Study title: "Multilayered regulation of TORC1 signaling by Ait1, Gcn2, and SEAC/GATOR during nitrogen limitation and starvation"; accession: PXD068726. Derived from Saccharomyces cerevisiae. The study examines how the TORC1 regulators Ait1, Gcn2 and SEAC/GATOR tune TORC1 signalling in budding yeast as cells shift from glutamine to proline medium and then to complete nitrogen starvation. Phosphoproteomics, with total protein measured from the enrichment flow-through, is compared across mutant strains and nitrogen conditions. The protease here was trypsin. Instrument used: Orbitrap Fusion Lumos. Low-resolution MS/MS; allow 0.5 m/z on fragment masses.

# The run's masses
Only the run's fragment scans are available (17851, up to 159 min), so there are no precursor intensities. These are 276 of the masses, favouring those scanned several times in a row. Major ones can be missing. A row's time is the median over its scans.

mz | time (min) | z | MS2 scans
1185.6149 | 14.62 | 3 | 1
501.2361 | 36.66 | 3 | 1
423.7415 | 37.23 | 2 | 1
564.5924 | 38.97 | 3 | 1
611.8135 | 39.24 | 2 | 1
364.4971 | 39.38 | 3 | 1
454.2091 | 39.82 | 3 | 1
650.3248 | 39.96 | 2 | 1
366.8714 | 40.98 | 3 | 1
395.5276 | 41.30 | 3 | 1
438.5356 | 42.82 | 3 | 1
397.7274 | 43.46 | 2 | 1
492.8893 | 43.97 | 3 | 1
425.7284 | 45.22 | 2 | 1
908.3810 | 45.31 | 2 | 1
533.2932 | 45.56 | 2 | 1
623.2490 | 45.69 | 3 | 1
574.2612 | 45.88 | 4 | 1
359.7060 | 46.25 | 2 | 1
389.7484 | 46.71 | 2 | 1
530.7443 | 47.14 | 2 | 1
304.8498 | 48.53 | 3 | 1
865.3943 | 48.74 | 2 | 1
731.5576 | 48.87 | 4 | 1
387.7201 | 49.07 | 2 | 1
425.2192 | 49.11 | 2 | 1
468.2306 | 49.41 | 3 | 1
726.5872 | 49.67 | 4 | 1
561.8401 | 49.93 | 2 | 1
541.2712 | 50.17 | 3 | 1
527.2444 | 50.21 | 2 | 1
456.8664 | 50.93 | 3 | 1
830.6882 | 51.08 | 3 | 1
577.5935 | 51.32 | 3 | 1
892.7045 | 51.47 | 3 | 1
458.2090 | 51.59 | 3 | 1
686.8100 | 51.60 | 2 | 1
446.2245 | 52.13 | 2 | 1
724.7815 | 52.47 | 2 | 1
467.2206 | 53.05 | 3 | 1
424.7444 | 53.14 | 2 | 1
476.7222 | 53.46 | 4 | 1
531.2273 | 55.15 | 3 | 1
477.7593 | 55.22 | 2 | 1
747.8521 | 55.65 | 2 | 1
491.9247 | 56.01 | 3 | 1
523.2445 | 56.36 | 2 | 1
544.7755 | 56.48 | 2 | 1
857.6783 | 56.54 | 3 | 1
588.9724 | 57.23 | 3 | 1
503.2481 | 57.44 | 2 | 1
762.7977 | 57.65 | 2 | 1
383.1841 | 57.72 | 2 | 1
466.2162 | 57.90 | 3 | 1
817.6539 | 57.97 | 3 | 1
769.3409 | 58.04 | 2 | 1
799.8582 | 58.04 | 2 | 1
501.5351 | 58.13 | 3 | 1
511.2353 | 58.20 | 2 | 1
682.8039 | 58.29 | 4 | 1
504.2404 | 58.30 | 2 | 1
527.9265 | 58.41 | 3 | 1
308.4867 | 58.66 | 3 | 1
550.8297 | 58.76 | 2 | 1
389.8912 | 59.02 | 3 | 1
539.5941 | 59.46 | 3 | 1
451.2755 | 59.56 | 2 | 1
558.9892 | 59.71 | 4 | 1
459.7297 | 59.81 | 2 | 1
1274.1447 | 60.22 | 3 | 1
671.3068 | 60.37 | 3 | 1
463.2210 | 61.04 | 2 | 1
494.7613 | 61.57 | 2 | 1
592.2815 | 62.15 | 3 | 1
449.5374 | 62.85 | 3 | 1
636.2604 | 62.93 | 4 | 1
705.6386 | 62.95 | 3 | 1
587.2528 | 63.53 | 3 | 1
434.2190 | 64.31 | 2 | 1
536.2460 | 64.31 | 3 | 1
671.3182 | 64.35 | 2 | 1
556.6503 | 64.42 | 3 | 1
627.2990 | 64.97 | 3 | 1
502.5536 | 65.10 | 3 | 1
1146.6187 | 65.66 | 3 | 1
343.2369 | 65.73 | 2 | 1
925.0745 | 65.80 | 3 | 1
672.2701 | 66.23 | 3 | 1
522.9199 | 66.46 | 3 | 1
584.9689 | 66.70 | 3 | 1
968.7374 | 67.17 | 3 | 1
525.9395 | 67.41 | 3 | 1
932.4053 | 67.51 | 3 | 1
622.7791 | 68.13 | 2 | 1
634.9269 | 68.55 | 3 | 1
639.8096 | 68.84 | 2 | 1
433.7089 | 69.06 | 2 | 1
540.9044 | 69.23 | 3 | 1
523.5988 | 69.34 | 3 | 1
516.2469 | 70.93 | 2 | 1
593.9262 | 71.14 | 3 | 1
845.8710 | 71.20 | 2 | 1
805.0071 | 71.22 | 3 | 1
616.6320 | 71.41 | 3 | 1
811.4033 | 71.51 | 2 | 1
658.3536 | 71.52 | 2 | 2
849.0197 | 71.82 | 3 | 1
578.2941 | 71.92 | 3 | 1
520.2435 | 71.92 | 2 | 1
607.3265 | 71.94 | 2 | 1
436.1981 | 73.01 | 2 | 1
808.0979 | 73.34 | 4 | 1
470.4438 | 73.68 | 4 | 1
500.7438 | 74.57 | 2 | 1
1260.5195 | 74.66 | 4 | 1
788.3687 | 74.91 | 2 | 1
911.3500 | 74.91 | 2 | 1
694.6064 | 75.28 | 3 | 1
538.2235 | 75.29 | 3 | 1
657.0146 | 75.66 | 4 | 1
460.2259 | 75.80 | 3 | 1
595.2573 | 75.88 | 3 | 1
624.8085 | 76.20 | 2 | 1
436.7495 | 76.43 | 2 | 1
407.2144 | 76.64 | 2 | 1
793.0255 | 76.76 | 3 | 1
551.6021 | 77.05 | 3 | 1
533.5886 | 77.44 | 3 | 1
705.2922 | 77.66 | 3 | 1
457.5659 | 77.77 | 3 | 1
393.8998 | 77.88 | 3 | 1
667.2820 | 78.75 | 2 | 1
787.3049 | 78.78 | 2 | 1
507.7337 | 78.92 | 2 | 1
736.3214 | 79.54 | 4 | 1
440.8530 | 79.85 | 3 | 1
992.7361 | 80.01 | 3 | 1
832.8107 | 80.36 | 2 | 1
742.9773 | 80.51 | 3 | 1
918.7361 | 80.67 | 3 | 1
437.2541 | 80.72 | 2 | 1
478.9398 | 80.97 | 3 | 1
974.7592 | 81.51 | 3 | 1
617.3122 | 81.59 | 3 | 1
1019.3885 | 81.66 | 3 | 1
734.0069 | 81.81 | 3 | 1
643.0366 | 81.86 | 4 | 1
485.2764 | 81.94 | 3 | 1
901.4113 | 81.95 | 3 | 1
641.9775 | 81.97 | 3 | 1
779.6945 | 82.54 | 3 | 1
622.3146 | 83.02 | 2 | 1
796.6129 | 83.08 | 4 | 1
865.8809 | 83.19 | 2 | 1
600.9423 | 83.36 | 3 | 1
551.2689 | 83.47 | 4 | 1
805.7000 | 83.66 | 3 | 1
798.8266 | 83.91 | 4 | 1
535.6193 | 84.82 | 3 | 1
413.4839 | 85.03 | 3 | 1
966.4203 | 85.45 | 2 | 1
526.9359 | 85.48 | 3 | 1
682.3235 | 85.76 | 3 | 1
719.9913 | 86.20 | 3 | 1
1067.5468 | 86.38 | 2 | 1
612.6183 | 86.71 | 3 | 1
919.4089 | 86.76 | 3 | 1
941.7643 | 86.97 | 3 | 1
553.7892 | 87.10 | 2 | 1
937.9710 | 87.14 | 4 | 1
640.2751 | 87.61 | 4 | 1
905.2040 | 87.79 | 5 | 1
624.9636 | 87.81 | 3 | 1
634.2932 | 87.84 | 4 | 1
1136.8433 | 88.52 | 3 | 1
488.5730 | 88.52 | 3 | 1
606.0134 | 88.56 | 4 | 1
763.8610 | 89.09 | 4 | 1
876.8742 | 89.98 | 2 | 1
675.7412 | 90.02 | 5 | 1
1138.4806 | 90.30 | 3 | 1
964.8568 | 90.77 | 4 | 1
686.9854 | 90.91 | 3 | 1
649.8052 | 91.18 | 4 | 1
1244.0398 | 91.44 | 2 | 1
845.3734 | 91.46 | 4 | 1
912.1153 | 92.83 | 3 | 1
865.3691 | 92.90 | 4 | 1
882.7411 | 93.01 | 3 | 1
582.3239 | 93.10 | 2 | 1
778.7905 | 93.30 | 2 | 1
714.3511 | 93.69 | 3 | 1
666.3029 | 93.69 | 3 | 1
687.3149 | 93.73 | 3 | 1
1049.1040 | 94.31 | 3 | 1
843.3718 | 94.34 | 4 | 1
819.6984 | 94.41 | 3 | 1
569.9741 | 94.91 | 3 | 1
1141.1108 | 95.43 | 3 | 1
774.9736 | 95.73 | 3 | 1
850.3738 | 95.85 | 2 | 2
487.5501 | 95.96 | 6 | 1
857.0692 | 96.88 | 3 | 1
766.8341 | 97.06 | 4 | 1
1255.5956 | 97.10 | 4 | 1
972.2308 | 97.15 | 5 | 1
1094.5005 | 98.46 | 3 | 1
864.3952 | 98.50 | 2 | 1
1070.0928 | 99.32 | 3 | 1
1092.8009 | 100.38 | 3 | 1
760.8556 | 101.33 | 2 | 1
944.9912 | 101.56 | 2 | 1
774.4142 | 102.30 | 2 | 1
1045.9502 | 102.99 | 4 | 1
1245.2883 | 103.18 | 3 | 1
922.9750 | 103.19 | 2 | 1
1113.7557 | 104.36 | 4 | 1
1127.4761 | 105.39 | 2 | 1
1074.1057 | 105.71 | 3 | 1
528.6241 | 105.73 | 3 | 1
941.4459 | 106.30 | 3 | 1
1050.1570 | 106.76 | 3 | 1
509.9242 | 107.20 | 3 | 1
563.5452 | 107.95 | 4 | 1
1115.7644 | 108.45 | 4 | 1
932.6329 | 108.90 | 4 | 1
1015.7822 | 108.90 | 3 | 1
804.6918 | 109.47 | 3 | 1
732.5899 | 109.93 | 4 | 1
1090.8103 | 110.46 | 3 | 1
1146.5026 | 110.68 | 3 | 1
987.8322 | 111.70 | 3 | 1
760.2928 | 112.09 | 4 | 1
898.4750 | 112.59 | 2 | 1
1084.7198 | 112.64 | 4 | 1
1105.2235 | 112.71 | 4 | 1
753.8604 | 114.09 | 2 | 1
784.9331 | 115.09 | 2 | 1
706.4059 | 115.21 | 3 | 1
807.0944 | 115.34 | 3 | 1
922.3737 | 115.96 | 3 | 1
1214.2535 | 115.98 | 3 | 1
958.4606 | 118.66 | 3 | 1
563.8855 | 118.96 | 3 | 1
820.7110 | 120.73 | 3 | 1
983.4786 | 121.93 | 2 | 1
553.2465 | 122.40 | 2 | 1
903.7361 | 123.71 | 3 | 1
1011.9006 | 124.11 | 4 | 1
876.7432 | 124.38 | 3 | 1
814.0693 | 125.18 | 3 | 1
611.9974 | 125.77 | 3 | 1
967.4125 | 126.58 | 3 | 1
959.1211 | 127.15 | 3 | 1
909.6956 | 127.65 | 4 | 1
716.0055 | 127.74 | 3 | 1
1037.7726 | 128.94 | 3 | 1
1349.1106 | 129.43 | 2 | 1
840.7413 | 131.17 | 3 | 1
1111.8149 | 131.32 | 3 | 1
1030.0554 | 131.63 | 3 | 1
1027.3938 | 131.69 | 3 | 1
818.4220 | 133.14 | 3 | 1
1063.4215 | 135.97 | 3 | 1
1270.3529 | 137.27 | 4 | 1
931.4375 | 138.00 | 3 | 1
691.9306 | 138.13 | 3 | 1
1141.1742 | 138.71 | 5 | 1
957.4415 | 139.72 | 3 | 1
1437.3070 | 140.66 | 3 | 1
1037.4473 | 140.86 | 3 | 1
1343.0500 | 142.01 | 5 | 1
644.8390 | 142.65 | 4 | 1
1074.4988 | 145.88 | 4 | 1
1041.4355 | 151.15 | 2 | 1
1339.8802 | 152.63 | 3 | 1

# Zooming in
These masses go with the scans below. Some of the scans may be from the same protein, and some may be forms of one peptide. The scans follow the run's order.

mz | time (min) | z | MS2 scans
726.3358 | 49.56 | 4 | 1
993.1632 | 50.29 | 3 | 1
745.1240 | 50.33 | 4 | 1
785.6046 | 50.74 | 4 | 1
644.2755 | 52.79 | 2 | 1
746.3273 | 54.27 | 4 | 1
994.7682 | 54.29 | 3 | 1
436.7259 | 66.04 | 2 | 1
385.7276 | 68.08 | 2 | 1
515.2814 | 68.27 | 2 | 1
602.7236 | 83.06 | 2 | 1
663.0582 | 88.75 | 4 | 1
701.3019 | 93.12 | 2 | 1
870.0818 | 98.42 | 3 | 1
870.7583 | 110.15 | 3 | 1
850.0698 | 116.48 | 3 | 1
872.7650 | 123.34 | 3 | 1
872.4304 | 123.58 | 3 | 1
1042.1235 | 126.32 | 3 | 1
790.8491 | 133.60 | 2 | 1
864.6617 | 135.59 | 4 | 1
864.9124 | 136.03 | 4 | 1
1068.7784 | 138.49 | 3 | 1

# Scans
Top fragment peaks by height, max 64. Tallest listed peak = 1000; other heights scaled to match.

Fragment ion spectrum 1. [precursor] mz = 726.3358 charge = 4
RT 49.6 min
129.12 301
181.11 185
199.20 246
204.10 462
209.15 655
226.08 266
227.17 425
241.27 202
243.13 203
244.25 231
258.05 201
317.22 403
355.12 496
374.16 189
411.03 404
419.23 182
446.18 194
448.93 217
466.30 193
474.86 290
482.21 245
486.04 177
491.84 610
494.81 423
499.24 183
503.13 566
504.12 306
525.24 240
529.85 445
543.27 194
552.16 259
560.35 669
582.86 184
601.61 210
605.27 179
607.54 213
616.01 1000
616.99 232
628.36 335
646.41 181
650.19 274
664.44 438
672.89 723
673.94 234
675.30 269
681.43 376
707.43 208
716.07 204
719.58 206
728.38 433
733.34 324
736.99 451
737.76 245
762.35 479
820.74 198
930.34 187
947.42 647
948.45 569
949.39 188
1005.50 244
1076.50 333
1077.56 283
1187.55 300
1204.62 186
Peak identities:
204.10 y2
317.22 y3
560.35 y5
675.30 y6
762.35 y7
947.42 y9
1076.50 y10
1204.62 y11
716.07 y13 2+
209.15 b2
482.21 b5
733.34 b7
474.86 b9 2+
1005.50 b10
616.01 b12 2+
672.89 b13 2+
448.93 b13 3+
736.99 b14 2+
491.84 b14 3+
129.12 y1-H2O
543.27 y5-NH3
1187.55 y11-NH3
181.11 a2
930.34 b9-H2O or y9-NH3
1077.56 y10 13C
Sequence: HASVSHNSQGPQNQPEQEGQSDQDIGK (99%)
Source protein: Autophagy-related protein 13 (ATG13, Q06628)

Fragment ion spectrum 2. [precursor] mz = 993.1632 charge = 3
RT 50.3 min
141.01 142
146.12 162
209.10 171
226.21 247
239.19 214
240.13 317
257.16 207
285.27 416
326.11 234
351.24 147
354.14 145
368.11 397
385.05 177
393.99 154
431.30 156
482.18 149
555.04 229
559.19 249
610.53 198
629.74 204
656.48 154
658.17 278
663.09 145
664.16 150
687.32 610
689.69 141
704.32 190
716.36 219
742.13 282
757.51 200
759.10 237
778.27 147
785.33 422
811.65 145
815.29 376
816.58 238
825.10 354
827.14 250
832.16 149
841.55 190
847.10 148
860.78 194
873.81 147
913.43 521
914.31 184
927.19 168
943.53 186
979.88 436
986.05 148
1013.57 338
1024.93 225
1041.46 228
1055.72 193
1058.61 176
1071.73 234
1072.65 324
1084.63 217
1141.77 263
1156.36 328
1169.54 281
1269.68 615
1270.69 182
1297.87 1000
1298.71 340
Peak identities:
431.30 y3
559.19 y4
687.32 y5
815.29 y6
943.53 y7
1071.73 y8
285.27 b2
785.33 b6
913.43 b7
1041.46 b8
1169.54 b9
257.16 a2
354.14 a3
914.31 b7 13C
Sequence: RQPQFQQQQQPQQQQQQQQQQQR (99%)
Source protein: Autophagy-related protein 13 (ATG13, Q06628)

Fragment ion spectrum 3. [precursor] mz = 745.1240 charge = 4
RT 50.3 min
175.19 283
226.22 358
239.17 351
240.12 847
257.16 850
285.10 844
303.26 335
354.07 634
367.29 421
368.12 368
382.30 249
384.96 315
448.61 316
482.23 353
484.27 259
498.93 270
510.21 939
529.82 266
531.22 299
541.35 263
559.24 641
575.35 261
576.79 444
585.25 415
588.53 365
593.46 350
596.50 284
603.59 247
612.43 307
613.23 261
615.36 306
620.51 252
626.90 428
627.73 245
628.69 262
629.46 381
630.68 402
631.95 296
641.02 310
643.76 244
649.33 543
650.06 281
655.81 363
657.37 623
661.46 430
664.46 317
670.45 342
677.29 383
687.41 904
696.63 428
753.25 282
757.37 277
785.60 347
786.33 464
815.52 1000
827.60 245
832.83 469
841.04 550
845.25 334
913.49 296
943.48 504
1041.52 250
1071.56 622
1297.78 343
Same neutral mass as scan 2, in a different charge state and at about the same time. Recurring here: scan 2's b6, b7, b8, y4, y5, y6, y7 and y8.
Peak identities:
175.19 y1
303.26 y2
559.24 y4
687.41 y5
815.52 y6
943.48 y7
1071.56 y8
664.46 y10 2+
841.04 y13 2+
285.10 b2
382.30 b3
510.21 b4
657.37 b5
785.60 b6
913.49 b7
1041.52 b8
585.25 b9 2+
1297.78 b10
649.33 b10 2+
541.35 y4-H2O
257.16 a2
757.37 a6
753.25 b12-H2O 2+ or b12-NH3 2+
Sequence: RQPQFQQQQQPQQQQQQQQQQQR (99%)
Source protein: Autophagy-related protein 13 (ATG13, Q06628)

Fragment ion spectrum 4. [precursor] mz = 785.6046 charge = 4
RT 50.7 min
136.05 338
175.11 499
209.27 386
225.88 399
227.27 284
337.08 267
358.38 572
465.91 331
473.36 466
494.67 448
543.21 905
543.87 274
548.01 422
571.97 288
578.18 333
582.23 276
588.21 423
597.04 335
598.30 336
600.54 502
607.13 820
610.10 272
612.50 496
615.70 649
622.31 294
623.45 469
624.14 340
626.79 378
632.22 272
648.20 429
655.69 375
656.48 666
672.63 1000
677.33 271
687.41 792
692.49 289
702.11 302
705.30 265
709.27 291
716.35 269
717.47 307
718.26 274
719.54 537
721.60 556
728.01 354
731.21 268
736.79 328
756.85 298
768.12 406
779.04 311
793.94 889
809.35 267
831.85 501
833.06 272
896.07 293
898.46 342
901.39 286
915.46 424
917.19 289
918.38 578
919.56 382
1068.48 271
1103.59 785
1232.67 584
Peak identities:
175.11 y1
473.36 y4
716.35 y6
918.38 y8
1103.59 y10
1232.67 y11
793.94 y14 2+
209.27 b2
901.39 y8-NH3
358.38 b7-H3PO4 2+
465.91 b9-H3PO4 2+
1068.48 b10-NH3
728.01 b14-H3PO4 2+
919.56 y8 13C
Sequence: HAS[Phospho]VSHNSQGPQNQPEQEGQSDQDIGKR selected as M+1 (60%); HASVS[Phospho]HNSQGPQNQPEQEGQSDQDIGKR selected as M+1 (25%); HASVSHNS[Phospho]QGPQNQPEQEGQSDQDIGKR selected as M+1 (15%)
Source protein: Autophagy-related protein 13 (ATG13, Q06628)

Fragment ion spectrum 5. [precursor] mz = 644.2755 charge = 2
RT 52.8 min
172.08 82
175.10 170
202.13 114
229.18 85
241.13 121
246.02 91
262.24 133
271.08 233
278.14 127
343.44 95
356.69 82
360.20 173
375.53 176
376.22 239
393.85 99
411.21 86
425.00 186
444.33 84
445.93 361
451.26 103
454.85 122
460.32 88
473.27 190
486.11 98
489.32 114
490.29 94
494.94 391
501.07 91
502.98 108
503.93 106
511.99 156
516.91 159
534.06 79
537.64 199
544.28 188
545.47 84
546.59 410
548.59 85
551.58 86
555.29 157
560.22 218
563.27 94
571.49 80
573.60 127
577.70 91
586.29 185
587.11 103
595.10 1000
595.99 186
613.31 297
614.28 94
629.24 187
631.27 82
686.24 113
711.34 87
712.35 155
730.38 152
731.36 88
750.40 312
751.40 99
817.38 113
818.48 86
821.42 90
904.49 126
Peak identities:
175.10 y1
262.24 y2
376.22 y3
489.32 y4
560.22 y5
172.08 b3
460.32 b6
629.24 y6-H3PO4
730.38 y7-H3PO4
817.38 y8-H3PO4
904.49 y9-H3PO4
544.28 b7-NH3
595.10 parent-H3PO4 2+
545.47 b7-NH3 13C
731.36 y7-H3PO4 13C
Sequence: GGGNSSTS[Phospho]ALNSR (70%); GGGNSST[Phospho]SALNSR (20%); GGGNSS[Phospho]TSALNSR (5%)
Source protein: Autophagy-related protein 13 (ATG13, Q06628)

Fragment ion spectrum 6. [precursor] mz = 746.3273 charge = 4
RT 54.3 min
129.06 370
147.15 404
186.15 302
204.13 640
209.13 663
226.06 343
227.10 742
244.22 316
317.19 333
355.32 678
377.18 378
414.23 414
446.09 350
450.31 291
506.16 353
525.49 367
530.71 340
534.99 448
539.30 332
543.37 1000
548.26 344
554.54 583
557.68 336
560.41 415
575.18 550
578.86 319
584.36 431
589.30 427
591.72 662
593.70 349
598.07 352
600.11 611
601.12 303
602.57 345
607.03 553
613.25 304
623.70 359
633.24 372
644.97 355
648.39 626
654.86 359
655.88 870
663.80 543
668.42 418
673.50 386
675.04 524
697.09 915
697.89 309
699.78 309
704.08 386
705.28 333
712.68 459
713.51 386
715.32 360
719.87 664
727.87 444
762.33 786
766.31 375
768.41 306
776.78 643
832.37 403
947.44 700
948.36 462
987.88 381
Relative to scan 1, this peptide measures about 79.97 Da heavier. Recurring here: that scan's b2, y2, y3, y5, y7 and y9. Moved by the same mass, divided by the ion's charge: that scan's b12 2+ to 655.88, b14 2+ to 776.78.
Peak identities:
147.15 y1
204.13 y2
317.19 y3
560.41 y5
762.33 y7
947.44 y9
209.13 b2
450.31 b8 2+
591.72 b11 2+
655.88 b12 2+
776.78 b14 2+
129.06 y1-H2O
186.15 y2-H2O
377.18 b4-H3PO4
715.32 b7-H3PO4
663.80 b13-H3PO4 2+
727.87 b14-H3PO4 2+
948.36 y9 13C
Sequence: HAS[Phospho]VSHNSQGPQNQPEQEGQSDQDIGK (60%); HASVS[Phospho]HNSQGPQNQPEQEGQSDQDIGK (20%); HASVSHNS[Phospho]QGPQNQPEQEGQSDQDIGK (15%)
Source protein: Autophagy-related protein 13 (ATG13, Q06628)

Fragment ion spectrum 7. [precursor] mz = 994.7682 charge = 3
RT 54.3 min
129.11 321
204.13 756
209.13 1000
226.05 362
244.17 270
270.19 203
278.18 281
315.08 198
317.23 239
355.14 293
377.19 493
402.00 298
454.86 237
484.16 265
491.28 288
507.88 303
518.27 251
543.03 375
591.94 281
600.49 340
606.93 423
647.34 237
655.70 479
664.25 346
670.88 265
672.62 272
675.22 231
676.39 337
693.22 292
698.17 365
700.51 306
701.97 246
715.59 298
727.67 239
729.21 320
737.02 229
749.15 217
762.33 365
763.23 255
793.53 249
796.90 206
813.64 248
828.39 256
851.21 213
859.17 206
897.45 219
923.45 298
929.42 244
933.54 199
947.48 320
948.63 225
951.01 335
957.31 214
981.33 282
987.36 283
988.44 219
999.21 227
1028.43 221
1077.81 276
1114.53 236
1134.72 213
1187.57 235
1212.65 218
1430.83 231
Against scan 1, this peptide measures about 79.97 Da heavier. The peaks in common include scan 1's b2, y2, y3, y6, y7 and y9. Shifted by that mass, divided by the ion's charge: that scan's b12 2+ to 655.70.
Peak identities:
204.13 y2
317.23 y3
675.22 y6
762.33 y7
947.48 y9
1430.83 y13
209.13 b2
1028.43 b9
591.94 b11 2+
655.70 b12 2+
851.21 b23 3+
129.11 y1-H2O
929.42 y9-H2O
1187.57 y11-NH3
278.18 b3-H3PO4
377.19 b4-H3PO4
402.00 b8-H3PO4 2+
987.36 b10-H3PO4
606.93 b12-H3PO4 2+
664.25 b13-H3PO4 2+
518.27 b14 3+ or b15-H3PO4 3+
543.03 b11-H3PO4 2+ or b10 2+
948.63 y9 13C
988.44 b10-H3PO4 13C
Sequence: HAS[Phospho]VSHNSQGPQNQPEQEGQSDQDIGK (55%); HASVS[Phospho]HNSQGPQNQPEQEGQSDQDIGK (30%); HASVSHNS[Phospho]QGPQNQPEQEGQSDQDIGK (15%)
Source protein: Autophagy-related protein 13 (ATG13, Q06628)

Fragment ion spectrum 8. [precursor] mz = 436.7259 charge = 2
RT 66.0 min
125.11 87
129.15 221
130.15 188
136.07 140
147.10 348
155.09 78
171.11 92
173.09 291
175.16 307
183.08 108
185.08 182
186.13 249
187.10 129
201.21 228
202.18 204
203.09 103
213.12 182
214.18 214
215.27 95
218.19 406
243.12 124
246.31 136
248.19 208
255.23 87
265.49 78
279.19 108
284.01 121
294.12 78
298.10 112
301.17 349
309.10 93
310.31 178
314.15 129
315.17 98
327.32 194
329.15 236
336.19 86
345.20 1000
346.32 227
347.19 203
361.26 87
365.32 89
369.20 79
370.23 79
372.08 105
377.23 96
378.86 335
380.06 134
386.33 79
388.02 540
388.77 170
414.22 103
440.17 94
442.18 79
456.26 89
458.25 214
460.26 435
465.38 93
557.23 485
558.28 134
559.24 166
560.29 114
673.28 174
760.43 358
Peak identities:
147.10 y1
248.19 y2
345.20 y3
460.26 y4
557.23 y5
279.19 y5 2+
203.09 b2
442.18 y4-H2O
185.08 b2-H2O
298.10 b3-H2O
175.16 a2
558.28 y5 13C
Sequence: DSLPDPTK (98%)
Source protein: L-2-aminoadipate reductase (LYS2, P07702)

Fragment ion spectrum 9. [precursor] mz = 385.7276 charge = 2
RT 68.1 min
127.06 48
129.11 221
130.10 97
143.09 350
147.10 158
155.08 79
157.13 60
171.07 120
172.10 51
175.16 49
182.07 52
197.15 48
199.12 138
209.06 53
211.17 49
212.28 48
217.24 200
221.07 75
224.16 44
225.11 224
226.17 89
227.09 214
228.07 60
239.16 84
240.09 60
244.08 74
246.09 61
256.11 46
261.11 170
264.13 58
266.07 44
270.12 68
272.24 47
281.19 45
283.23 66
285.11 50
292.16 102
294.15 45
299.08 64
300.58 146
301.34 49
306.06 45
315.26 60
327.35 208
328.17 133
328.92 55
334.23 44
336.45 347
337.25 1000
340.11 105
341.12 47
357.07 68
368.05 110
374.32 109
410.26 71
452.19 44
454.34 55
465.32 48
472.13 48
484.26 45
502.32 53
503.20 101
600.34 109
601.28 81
Peak identities:
147.10 y1
261.11 y2
374.32 y3
503.20 y4
600.34 y5
300.58 y5 2+
171.07 b2
129.11 y1-H2O
244.08 y2-NH3
143.09 a2
Sequence: GLPELNK (95%)
Source protein: L-2-aminoadipate reductase (LYS2, P07702)

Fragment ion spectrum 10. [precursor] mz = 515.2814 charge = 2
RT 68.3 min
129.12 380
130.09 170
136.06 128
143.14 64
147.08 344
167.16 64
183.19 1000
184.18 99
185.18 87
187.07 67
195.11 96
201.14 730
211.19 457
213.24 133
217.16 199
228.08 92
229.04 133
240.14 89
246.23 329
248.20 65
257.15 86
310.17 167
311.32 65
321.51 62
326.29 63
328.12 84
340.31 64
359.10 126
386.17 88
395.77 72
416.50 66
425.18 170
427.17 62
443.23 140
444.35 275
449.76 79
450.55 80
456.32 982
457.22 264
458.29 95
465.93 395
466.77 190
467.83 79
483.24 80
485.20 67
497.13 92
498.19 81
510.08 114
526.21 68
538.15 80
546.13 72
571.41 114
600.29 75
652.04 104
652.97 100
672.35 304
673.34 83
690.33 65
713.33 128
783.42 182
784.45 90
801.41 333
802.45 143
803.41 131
Peak identities:
147.08 y1
246.23 y2
359.10 y3
456.32 y4
571.41 y5
672.35 y6
801.41 y7
229.04 b2
129.12 y1-H2O
783.42 y7-H2O
201.14 a2
546.13 a5
457.22 y4 13C
673.34 y6 13C
802.45 y7 13C
Sequence: EVETDPIVK (99%)
Source protein: L-2-aminoadipate reductase (LYS2, P07702)

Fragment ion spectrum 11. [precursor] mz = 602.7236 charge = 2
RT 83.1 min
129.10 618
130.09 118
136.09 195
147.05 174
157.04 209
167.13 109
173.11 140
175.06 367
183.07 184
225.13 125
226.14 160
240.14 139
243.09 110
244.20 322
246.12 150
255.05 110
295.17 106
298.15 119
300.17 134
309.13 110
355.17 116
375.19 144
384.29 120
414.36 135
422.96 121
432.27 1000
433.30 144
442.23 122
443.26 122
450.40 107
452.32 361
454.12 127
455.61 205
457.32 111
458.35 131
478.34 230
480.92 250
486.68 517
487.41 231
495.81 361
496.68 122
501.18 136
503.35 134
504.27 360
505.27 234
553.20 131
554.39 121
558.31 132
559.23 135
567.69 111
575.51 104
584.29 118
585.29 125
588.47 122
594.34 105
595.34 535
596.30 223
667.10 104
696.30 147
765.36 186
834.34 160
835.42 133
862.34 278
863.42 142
Peak identities:
175.06 y1
375.19 y3
432.27 y4
595.34 y5
298.15 y5 2+
696.30 y6
559.23 y9 2+
255.05 b2
765.36 y7-H3PO4
244.20 b3-H3PO4
157.04 b2-H3PO4 or y1-H2O
136.09 Y immonium
433.30 y4 13C
596.30 y5 13C
Sequence: SS[Phospho]SS[Phospho]TYGSIR (60%); S[Phospho]SSS[Phospho]TYGSIR (30%)
Source protein: Uncharacterized membrane protein YDL180W (YDL180W, Q12301)

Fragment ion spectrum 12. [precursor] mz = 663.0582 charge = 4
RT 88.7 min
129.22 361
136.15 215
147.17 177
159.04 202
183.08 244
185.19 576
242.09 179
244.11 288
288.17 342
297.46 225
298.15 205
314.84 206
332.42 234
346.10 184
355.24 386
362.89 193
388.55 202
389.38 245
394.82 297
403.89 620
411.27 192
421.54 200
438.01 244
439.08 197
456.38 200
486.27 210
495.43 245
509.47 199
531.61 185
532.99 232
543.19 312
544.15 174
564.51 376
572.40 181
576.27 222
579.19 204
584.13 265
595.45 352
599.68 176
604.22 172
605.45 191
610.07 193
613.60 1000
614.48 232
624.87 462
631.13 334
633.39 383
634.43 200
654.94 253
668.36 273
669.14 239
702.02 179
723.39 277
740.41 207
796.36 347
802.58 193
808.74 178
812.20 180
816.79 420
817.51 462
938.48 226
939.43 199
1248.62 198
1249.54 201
Peak identities:
576.27 y5
633.39 y6
796.36 y7
532.99 y9 2+
1248.62 y11
624.87 y11 2+
668.36 y12 2+
816.79 y15 2+
244.11 y2-H2O
486.27 b5-NH3
355.24 b7-H3PO4 2+
403.89 b8-H3PO4 2+
136.15 Y immonium
634.43 y6 13C
Sequence: GRSDSHS[Phospho]PLPSISPSMHYGSLNSR (60%); GRS[Phospho]DSHSPLPSISPSMHYGSLNSR (15%); GRSDS[Phospho]HSPLPSISPSMHYGSLNSR (15%)
Source protein: Autophagy-related protein 13 (ATG13, Q06628)

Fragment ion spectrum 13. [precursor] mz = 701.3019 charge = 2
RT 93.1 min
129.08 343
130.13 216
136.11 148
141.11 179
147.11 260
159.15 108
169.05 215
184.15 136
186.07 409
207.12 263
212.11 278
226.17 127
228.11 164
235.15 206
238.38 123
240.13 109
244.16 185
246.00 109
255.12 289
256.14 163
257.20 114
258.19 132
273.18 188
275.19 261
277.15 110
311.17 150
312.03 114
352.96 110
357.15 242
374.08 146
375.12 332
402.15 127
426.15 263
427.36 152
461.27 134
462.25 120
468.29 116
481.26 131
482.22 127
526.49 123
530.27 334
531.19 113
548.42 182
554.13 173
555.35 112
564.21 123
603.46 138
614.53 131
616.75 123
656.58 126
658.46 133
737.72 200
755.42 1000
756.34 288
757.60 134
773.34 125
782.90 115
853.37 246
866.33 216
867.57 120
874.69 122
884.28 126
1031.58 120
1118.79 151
Peak identities:
147.11 y1
275.19 y2
461.27 y3
853.37 y6
186.07 b2
273.18 b3
129.08 y1-H2O
258.19 y2-NH3
530.27 y4-H3PO4
755.42 y6-H3PO4
1031.58 y8-H3PO4
169.05 b2-NH3
255.12 b3-H2O
402.15 b4-H2O
159.15 W immonium
Sequence: ANSFEPQS[Phospho]WQK (98%)
Source protein: Autophagy-related protein 13 (ATG13, Q06628)

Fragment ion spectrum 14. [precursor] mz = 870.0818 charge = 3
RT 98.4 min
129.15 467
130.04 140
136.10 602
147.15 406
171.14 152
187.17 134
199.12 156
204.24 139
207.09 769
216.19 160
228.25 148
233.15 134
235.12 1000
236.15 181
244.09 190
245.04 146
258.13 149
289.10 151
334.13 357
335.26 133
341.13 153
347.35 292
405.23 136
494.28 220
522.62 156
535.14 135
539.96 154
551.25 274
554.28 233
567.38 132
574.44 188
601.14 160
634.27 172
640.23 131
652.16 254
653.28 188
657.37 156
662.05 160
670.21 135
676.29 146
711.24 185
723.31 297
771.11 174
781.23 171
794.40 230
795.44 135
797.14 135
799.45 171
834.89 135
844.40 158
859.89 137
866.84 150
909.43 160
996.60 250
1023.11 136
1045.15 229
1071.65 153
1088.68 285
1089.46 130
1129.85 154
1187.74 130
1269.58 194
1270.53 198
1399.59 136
Peak identities:
147.15 y1
347.35 y3
494.28 y4
551.25 y5
652.16 y6
723.31 y7
794.40 y8
996.60 y10
1269.58 y13
1088.68 y21 2+
1187.74 y23 2+
235.12 b2
334.13 b3
676.29 b6
670.21 b12 2+
129.15 y1-H2O
634.27 y6-H2O
207.09 a2
405.23 a4
909.43 y9 or y18 2+
136.10 Y immonium
795.44 y8 13C
Sequence: YAVVNEDGSFKEGSESDAATGFSIK (99%)
Source protein: Cell wall protein CWP1 (CWP1, P28319)

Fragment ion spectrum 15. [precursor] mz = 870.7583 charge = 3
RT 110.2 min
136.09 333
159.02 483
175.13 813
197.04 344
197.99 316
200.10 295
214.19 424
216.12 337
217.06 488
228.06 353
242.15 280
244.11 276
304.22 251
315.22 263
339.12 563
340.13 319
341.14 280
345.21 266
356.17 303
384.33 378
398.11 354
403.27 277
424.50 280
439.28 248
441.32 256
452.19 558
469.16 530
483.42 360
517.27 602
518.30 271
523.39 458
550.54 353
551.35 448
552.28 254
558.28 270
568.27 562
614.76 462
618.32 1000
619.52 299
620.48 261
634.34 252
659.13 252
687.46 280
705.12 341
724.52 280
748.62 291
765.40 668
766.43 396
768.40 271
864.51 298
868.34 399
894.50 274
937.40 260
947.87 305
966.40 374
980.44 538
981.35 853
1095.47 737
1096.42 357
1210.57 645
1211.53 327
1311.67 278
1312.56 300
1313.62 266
Peak identities:
175.13 y1
304.22 y2
403.27 y3
517.27 y4
618.32 y5
765.40 y6
980.44 y8
1095.47 y9
1210.57 y10
1311.67 y11
242.15 b2
356.17 b3
469.16 b4
568.27 b5
768.40 b7
339.12 b3-NH3
551.35 b5-NH3
214.19 a2
441.32 a4
518.30 y4 13C
619.52 y5 13C
766.43 y6 13C
1096.42 y9 13C
1211.53 y10 13C
Sequence: QLNLVAENTVSETDDSQFTNVER selected as M+1 (99%)
Source protein: L-2-aminoadipate reductase (LYS2, P07702)

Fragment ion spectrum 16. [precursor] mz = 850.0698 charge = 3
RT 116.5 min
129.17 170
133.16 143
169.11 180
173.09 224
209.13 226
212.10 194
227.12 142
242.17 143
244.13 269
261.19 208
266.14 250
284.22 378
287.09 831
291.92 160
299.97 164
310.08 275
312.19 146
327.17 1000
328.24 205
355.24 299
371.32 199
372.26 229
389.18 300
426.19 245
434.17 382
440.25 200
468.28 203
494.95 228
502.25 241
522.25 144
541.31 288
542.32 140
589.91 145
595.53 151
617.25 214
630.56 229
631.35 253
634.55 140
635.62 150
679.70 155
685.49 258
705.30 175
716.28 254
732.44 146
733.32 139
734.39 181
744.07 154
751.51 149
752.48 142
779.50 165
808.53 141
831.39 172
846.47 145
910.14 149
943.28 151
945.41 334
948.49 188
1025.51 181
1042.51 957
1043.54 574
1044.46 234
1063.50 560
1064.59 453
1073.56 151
Peak identities:
261.19 y2
389.18 y3
502.25 y4
617.25 y5
716.28 y6
831.39 y7
945.41 y8
1042.51 y9
635.62 y11 2+
173.09 b2
287.09 b3
434.17 b4
244.13 y2-NH3
1025.51 y9-NH3
631.35 b12-H2O 2+
1043.54 y9 13C
Sequence: DGNFPTFSNNANNLPNDVDIQNK (99%)
Source protein: Uncharacterized membrane protein YGL140C (YGL140C, P53120)

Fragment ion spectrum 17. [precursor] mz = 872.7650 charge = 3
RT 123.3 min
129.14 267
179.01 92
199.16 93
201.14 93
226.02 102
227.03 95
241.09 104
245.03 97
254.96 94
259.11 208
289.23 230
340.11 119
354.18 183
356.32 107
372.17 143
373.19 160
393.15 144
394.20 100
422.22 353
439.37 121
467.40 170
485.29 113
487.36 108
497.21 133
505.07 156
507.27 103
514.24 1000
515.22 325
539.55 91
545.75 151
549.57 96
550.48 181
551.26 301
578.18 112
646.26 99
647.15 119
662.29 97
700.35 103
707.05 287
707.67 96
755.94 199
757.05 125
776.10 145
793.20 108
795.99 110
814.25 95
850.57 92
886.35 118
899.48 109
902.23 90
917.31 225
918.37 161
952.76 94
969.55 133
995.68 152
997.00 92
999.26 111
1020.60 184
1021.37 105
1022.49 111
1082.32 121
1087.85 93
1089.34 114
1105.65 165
Peak identities:
289.23 y2
514.24 y4
1020.60 y8
755.94 y12 2+
259.11 b2
372.17 b3
485.29 b4
1105.65 b10
241.09 b2-H2O
354.18 b3-H2O
515.22 y4 13C
Sequence: EELLAKPPVQPPES[Phospho]PFFDPQNR selected as M+1 (99%)
Source protein: Axial budding pattern protein 2 (AXL2, P38928)

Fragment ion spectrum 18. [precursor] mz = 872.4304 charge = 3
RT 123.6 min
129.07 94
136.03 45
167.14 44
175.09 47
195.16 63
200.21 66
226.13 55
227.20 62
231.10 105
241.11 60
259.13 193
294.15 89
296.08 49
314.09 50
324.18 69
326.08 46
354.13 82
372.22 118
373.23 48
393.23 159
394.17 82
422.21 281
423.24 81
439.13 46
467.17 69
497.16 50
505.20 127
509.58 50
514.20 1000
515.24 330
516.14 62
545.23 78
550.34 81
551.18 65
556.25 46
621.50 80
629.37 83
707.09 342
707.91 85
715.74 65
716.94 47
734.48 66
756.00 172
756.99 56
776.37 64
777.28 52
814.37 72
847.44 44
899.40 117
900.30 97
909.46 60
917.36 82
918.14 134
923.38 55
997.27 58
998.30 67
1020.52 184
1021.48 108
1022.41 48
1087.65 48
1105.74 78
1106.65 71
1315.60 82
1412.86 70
Peak identities:
175.09 y1
514.20 y4
629.37 y5
776.37 y6
923.38 y7
1020.52 y8
756.00 y12 2+
918.14 y15 2+
259.13 b2
372.22 b3
556.25 b5
1105.74 b10
545.23 y9-H3PO4 2+
1315.60 y11-H3PO4
241.11 b2-H2O
354.13 b3-H2O
1087.65 b10-H2O
231.10 a2
707.09 y12-H3PO4 2+ or y11 2+
515.24 y4 13C
1021.48 y8 13C
Sequence: EELLAKPPVQPPES[Phospho]PFFDPQNR (99%)
Source protein: Axial budding pattern protein 2 (AXL2, P38928)

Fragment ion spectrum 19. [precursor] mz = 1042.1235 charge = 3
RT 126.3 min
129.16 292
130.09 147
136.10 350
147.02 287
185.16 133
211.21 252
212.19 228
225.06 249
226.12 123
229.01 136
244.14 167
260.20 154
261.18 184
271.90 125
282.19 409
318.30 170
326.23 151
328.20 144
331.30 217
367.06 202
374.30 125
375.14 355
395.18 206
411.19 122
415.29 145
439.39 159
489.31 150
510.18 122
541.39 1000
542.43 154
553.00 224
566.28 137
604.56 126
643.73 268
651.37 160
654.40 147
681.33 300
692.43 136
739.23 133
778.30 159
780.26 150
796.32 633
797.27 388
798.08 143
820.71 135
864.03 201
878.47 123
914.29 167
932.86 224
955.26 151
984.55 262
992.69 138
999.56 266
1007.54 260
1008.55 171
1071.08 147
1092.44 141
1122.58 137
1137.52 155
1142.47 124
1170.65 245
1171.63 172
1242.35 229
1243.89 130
Peak identities:
147.02 y1
260.20 y2
331.30 y3
541.39 y5
654.40 y6
999.56 y9
225.06 b2
326.23 b3
439.39 b4
681.33 b7
796.32 b8
1007.54 b10
1170.65 b11
129.16 y1-H2O
778.30 b8-H2O
136.10 Y immonium
542.43 y5 13C
797.27 b8 13C
1008.55 b10 13C
1171.63 b11 13C
Sequence: HSTLGNADPNYLNDDDES[Phospho]SDDDLPLALK (55%); HSTLGNADPNYLNDDDESS[Phospho]DDDLPLALK (40%)
Source protein: Uncharacterized membrane protein YGL140C (YGL140C, P53120)

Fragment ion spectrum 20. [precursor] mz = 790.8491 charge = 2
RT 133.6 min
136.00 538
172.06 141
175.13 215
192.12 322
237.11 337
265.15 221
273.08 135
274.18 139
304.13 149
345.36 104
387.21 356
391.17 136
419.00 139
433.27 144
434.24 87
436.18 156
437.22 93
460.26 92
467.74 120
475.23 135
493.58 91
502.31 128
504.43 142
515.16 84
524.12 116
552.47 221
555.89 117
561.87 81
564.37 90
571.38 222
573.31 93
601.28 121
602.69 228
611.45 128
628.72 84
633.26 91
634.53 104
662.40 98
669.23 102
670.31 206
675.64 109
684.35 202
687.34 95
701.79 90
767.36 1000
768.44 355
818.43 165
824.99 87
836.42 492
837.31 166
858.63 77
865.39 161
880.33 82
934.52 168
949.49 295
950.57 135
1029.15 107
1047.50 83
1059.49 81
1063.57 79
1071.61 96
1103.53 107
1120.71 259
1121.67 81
Peak identities:
175.13 y1
274.18 y2
387.21 y3
502.31 y4
669.23 y5
865.39 y7
433.27 y7 2+
573.31 y9 2+
265.15 b2
436.18 b4
571.38 y5-H3PO4
670.31 y6-H3PO4
767.36 y7-H3PO4
934.52 y8-H3PO4
1047.50 y9-H3PO4
304.13 b3-H2O
237.11 a2
Sequence: YTGNLS[Phospho]PVS[Phospho]DIVR (99%)
Source protein: Axial budding pattern protein 2 (AXL2, P38928)

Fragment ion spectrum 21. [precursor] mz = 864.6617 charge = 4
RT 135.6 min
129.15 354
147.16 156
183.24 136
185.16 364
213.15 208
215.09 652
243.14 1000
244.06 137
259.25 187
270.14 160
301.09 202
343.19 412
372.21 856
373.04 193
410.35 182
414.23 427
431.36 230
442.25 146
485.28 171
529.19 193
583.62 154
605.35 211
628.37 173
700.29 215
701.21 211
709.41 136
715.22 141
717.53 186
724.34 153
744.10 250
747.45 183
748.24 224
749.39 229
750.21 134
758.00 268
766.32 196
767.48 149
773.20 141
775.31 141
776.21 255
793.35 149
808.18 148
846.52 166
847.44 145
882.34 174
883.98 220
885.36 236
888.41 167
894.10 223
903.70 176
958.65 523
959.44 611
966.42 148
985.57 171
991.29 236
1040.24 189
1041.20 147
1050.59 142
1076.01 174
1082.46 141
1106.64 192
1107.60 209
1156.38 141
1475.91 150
Peak identities:
147.16 y1
343.19 y3
414.23 y4
529.19 y5
628.37 y6
775.31 y7
846.52 y8
959.44 y9
1106.64 y10
885.36 y16 2+
243.14 b2
372.21 b3
485.28 b4
766.32 b7
1040.24 b18 2+
129.15 y1-H2O
215.09 a2
958.65 y26 3+ or y27-H3PO4 3+
373.04 b3 13C
Sequence: IEELPPSDTDDHSYSS[Phospho]KPGDVFLAFVDAPVK (30%); IEELPPSDTDDHS[Phospho]YSSKPGDVFLAFVDAPVK (15%); IEELPPS[Phospho]DTDDHSYSSKPGDVFLAFVDAPVK (15%); IEELPPSDTDDHSY[Phospho]SSKPGDVFLAFVDAPVK (15%)
Source protein: 20S rRNA accumulation protein 4 (TSR4, P25040), if the peptide is right

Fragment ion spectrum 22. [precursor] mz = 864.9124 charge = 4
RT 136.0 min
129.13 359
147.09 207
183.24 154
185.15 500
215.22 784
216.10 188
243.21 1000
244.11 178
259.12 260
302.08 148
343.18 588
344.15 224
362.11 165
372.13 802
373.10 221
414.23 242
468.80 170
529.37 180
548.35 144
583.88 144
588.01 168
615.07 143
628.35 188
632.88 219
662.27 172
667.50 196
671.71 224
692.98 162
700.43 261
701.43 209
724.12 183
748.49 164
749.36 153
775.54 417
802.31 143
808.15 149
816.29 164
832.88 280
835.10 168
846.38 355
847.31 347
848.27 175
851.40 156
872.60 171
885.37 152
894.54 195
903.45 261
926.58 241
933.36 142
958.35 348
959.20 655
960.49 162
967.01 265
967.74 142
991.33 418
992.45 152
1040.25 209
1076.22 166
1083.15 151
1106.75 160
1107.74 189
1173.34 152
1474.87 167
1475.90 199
Peak identities:
147.09 y1
343.18 y3
414.23 y4
529.37 y5
628.35 y6
775.54 y7
846.38 y8
1106.75 y10
1474.87 y14
802.31 y15 2+
885.37 y16 2+
243.21 b2
372.13 b3
1040.25 b18 2+
894.54 b24 3+
129.13 y1-H2O
835.10 b15-H2O 2+
215.22 a2
959.20 y26 3+ or y9
991.33 b17 2+ or y27 3+
373.10 b3 13C
Sequence: IEELPPSDTDDHSYSS[Phospho]KPGDVFLAFVDAPVK selected as M+1 (25%); IEELPPSDTDDHS[Phospho]YSSKPGDVFLAFVDAPVK selected as M+1 (20%); IEELPPSDTDDHSY[Phospho]SSKPGDVFLAFVDAPVK selected as M+1 (15%); IEELPPSDTDDHSYS[Phospho]SKPGDVFLAFVDAPVK selected as M+1 (15%)
Source protein: 20S rRNA accumulation protein 4 (TSR4, P25040), if the peptide is right

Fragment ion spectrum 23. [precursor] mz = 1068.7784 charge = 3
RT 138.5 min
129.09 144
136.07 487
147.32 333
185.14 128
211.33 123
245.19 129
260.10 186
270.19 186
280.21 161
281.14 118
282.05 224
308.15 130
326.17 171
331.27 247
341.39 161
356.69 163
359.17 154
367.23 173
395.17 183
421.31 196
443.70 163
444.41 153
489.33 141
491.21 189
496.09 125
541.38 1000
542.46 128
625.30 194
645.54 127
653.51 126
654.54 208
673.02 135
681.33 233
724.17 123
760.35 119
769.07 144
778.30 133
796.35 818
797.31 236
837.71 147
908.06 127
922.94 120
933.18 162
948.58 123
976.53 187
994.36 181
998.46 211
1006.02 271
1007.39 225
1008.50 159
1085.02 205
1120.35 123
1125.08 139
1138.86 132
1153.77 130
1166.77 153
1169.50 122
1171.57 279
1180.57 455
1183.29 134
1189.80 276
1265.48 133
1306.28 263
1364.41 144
Peak identities:
147.32 y1
260.10 y2
331.27 y3
444.41 y4
541.38 y5
654.54 y6
326.17 b3
681.33 b7
341.39 b7 2+
796.35 b8
1007.39 b10
129.09 y1-H2O
1306.28 y23-H3PO4 2+
308.15 b3-H2O
421.31 b4-H2O
778.30 b8-H2O
1169.50 b21-H3PO4 2+
136.07 Y immonium
542.46 y5 13C
797.31 b8 13C
1008.50 b10 13C
Sequence: HSTLGNADPNYLNDDDES[Phospho]S[Phospho]DDDLPLALK (55%); HSTLGNADPNY[Phospho]LNDDDESS[Phospho]DDDLPLALK (25%); HSTLGNADPNY[Phospho]LNDDDES[Phospho]SDDDLPLALK (15%)
Source protein: Uncharacterized membrane protein YGL140C (YGL140C, P53120)

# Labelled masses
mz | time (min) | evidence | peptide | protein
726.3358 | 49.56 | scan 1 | HASVSHNSQGPQNQPEQEGQSDQDIGK | ATG13
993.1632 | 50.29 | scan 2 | RQPQFQQQQQPQQQQQQQQQQQR | ATG13
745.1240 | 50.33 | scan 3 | RQPQFQQQQQPQQQQQQQQQQQR | ATG13
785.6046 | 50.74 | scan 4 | HAS[Phospho]VSHNSQGPQNQPEQEGQSDQDIGKR selected as M+1 (site uncertain) | ATG13
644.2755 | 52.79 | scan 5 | GGGNSSTS[Phospho]ALNSR (site uncertain) | ATG13
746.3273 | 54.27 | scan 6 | HAS[Phospho]VSHNSQGPQNQPEQEGQSDQDIGK (site uncertain) | ATG13
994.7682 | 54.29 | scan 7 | HAS[Phospho]VSHNSQGPQNQPEQEGQSDQDIGK (site uncertain) | ATG13
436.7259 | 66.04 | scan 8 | DSLPDPTK | LYS2
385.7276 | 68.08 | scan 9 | GLPELNK | LYS2
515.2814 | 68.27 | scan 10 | EVETDPIVK | LYS2
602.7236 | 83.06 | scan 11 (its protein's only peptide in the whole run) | SS[Phospho]SS[Phospho]TYGSIR (site uncertain) | YDL180W (rests on one peptide)
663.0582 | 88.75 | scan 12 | GRSDSHS[Phospho]PLPSISPSMHYGSLNSR (site uncertain) | ATG13
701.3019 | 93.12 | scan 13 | ANSFEPQS[Phospho]WQK | ATG13
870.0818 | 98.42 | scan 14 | YAVVNEDGSFKEGSESDAATGFSIK | CWP1
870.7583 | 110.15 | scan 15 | QLNLVAENTVSETDDSQFTNVER selected as M+1 | LYS2
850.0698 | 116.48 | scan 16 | DGNFPTFSNNANNLPNDVDIQNK | YGL140C
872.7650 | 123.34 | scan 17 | EELLAKPPVQPPES[Phospho]PFFDPQNR selected as M+1 | AXL2
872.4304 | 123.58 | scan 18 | EELLAKPPVQPPES[Phospho]PFFDPQNR | AXL2
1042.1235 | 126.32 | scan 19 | HSTLGNADPNYLNDDDES[Phospho]SDDDLPLALK (site uncertain) | YGL140C
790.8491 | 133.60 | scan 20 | YTGNLS[Phospho]PVS[Phospho]DIVR | AXL2
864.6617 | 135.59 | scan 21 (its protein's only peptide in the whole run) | IEELPPSDTDDHSYSS[Phospho]KPGDVFLAFVDAPVK (only a guess) | TSR4, if the peptide is right (rests on one peptide)
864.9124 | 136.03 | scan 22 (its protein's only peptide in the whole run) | IEELPPSDTDDHSYSS[Phospho]KPGDVFLAFVDAPVK selected as M+1 (only a guess) | TSR4, if the peptide is right (rests on one peptide)
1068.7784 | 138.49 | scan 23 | HSTLGNADPNYLNDDDES[Phospho]S[Phospho]DDDLPLALK (site uncertain) | YGL140C

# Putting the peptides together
- Scans 1, 2, 3, 4, 5, 6, 7, 12 and 13: 6 peptides of Autophagy-related protein 13 (ATG13, Q06628). These scans cover residues 278-327, 353-363, 529-552 and 566-578 of its 738 residues.
- Scans 8, 9, 10 and 15: 4 peptides of L-2-aminoadipate reductase (LYS2, P07702). These scans cover residues 221-228, 635-641, 765-773 and 828-850 of its 1392 residues.
- Scans 16, 19 and 23: 2 peptides of Uncharacterized membrane protein YGL140C (YGL140C, P53120). These scans cover residues 394-416 and 1181-1208 of its 1219 residues.
- Scans 17, 18 and 20: 2 peptides of Axial budding pattern protein 2 (AXL2, P38928). These scans cover residues 629-650 and 668-680 of its 823 residues.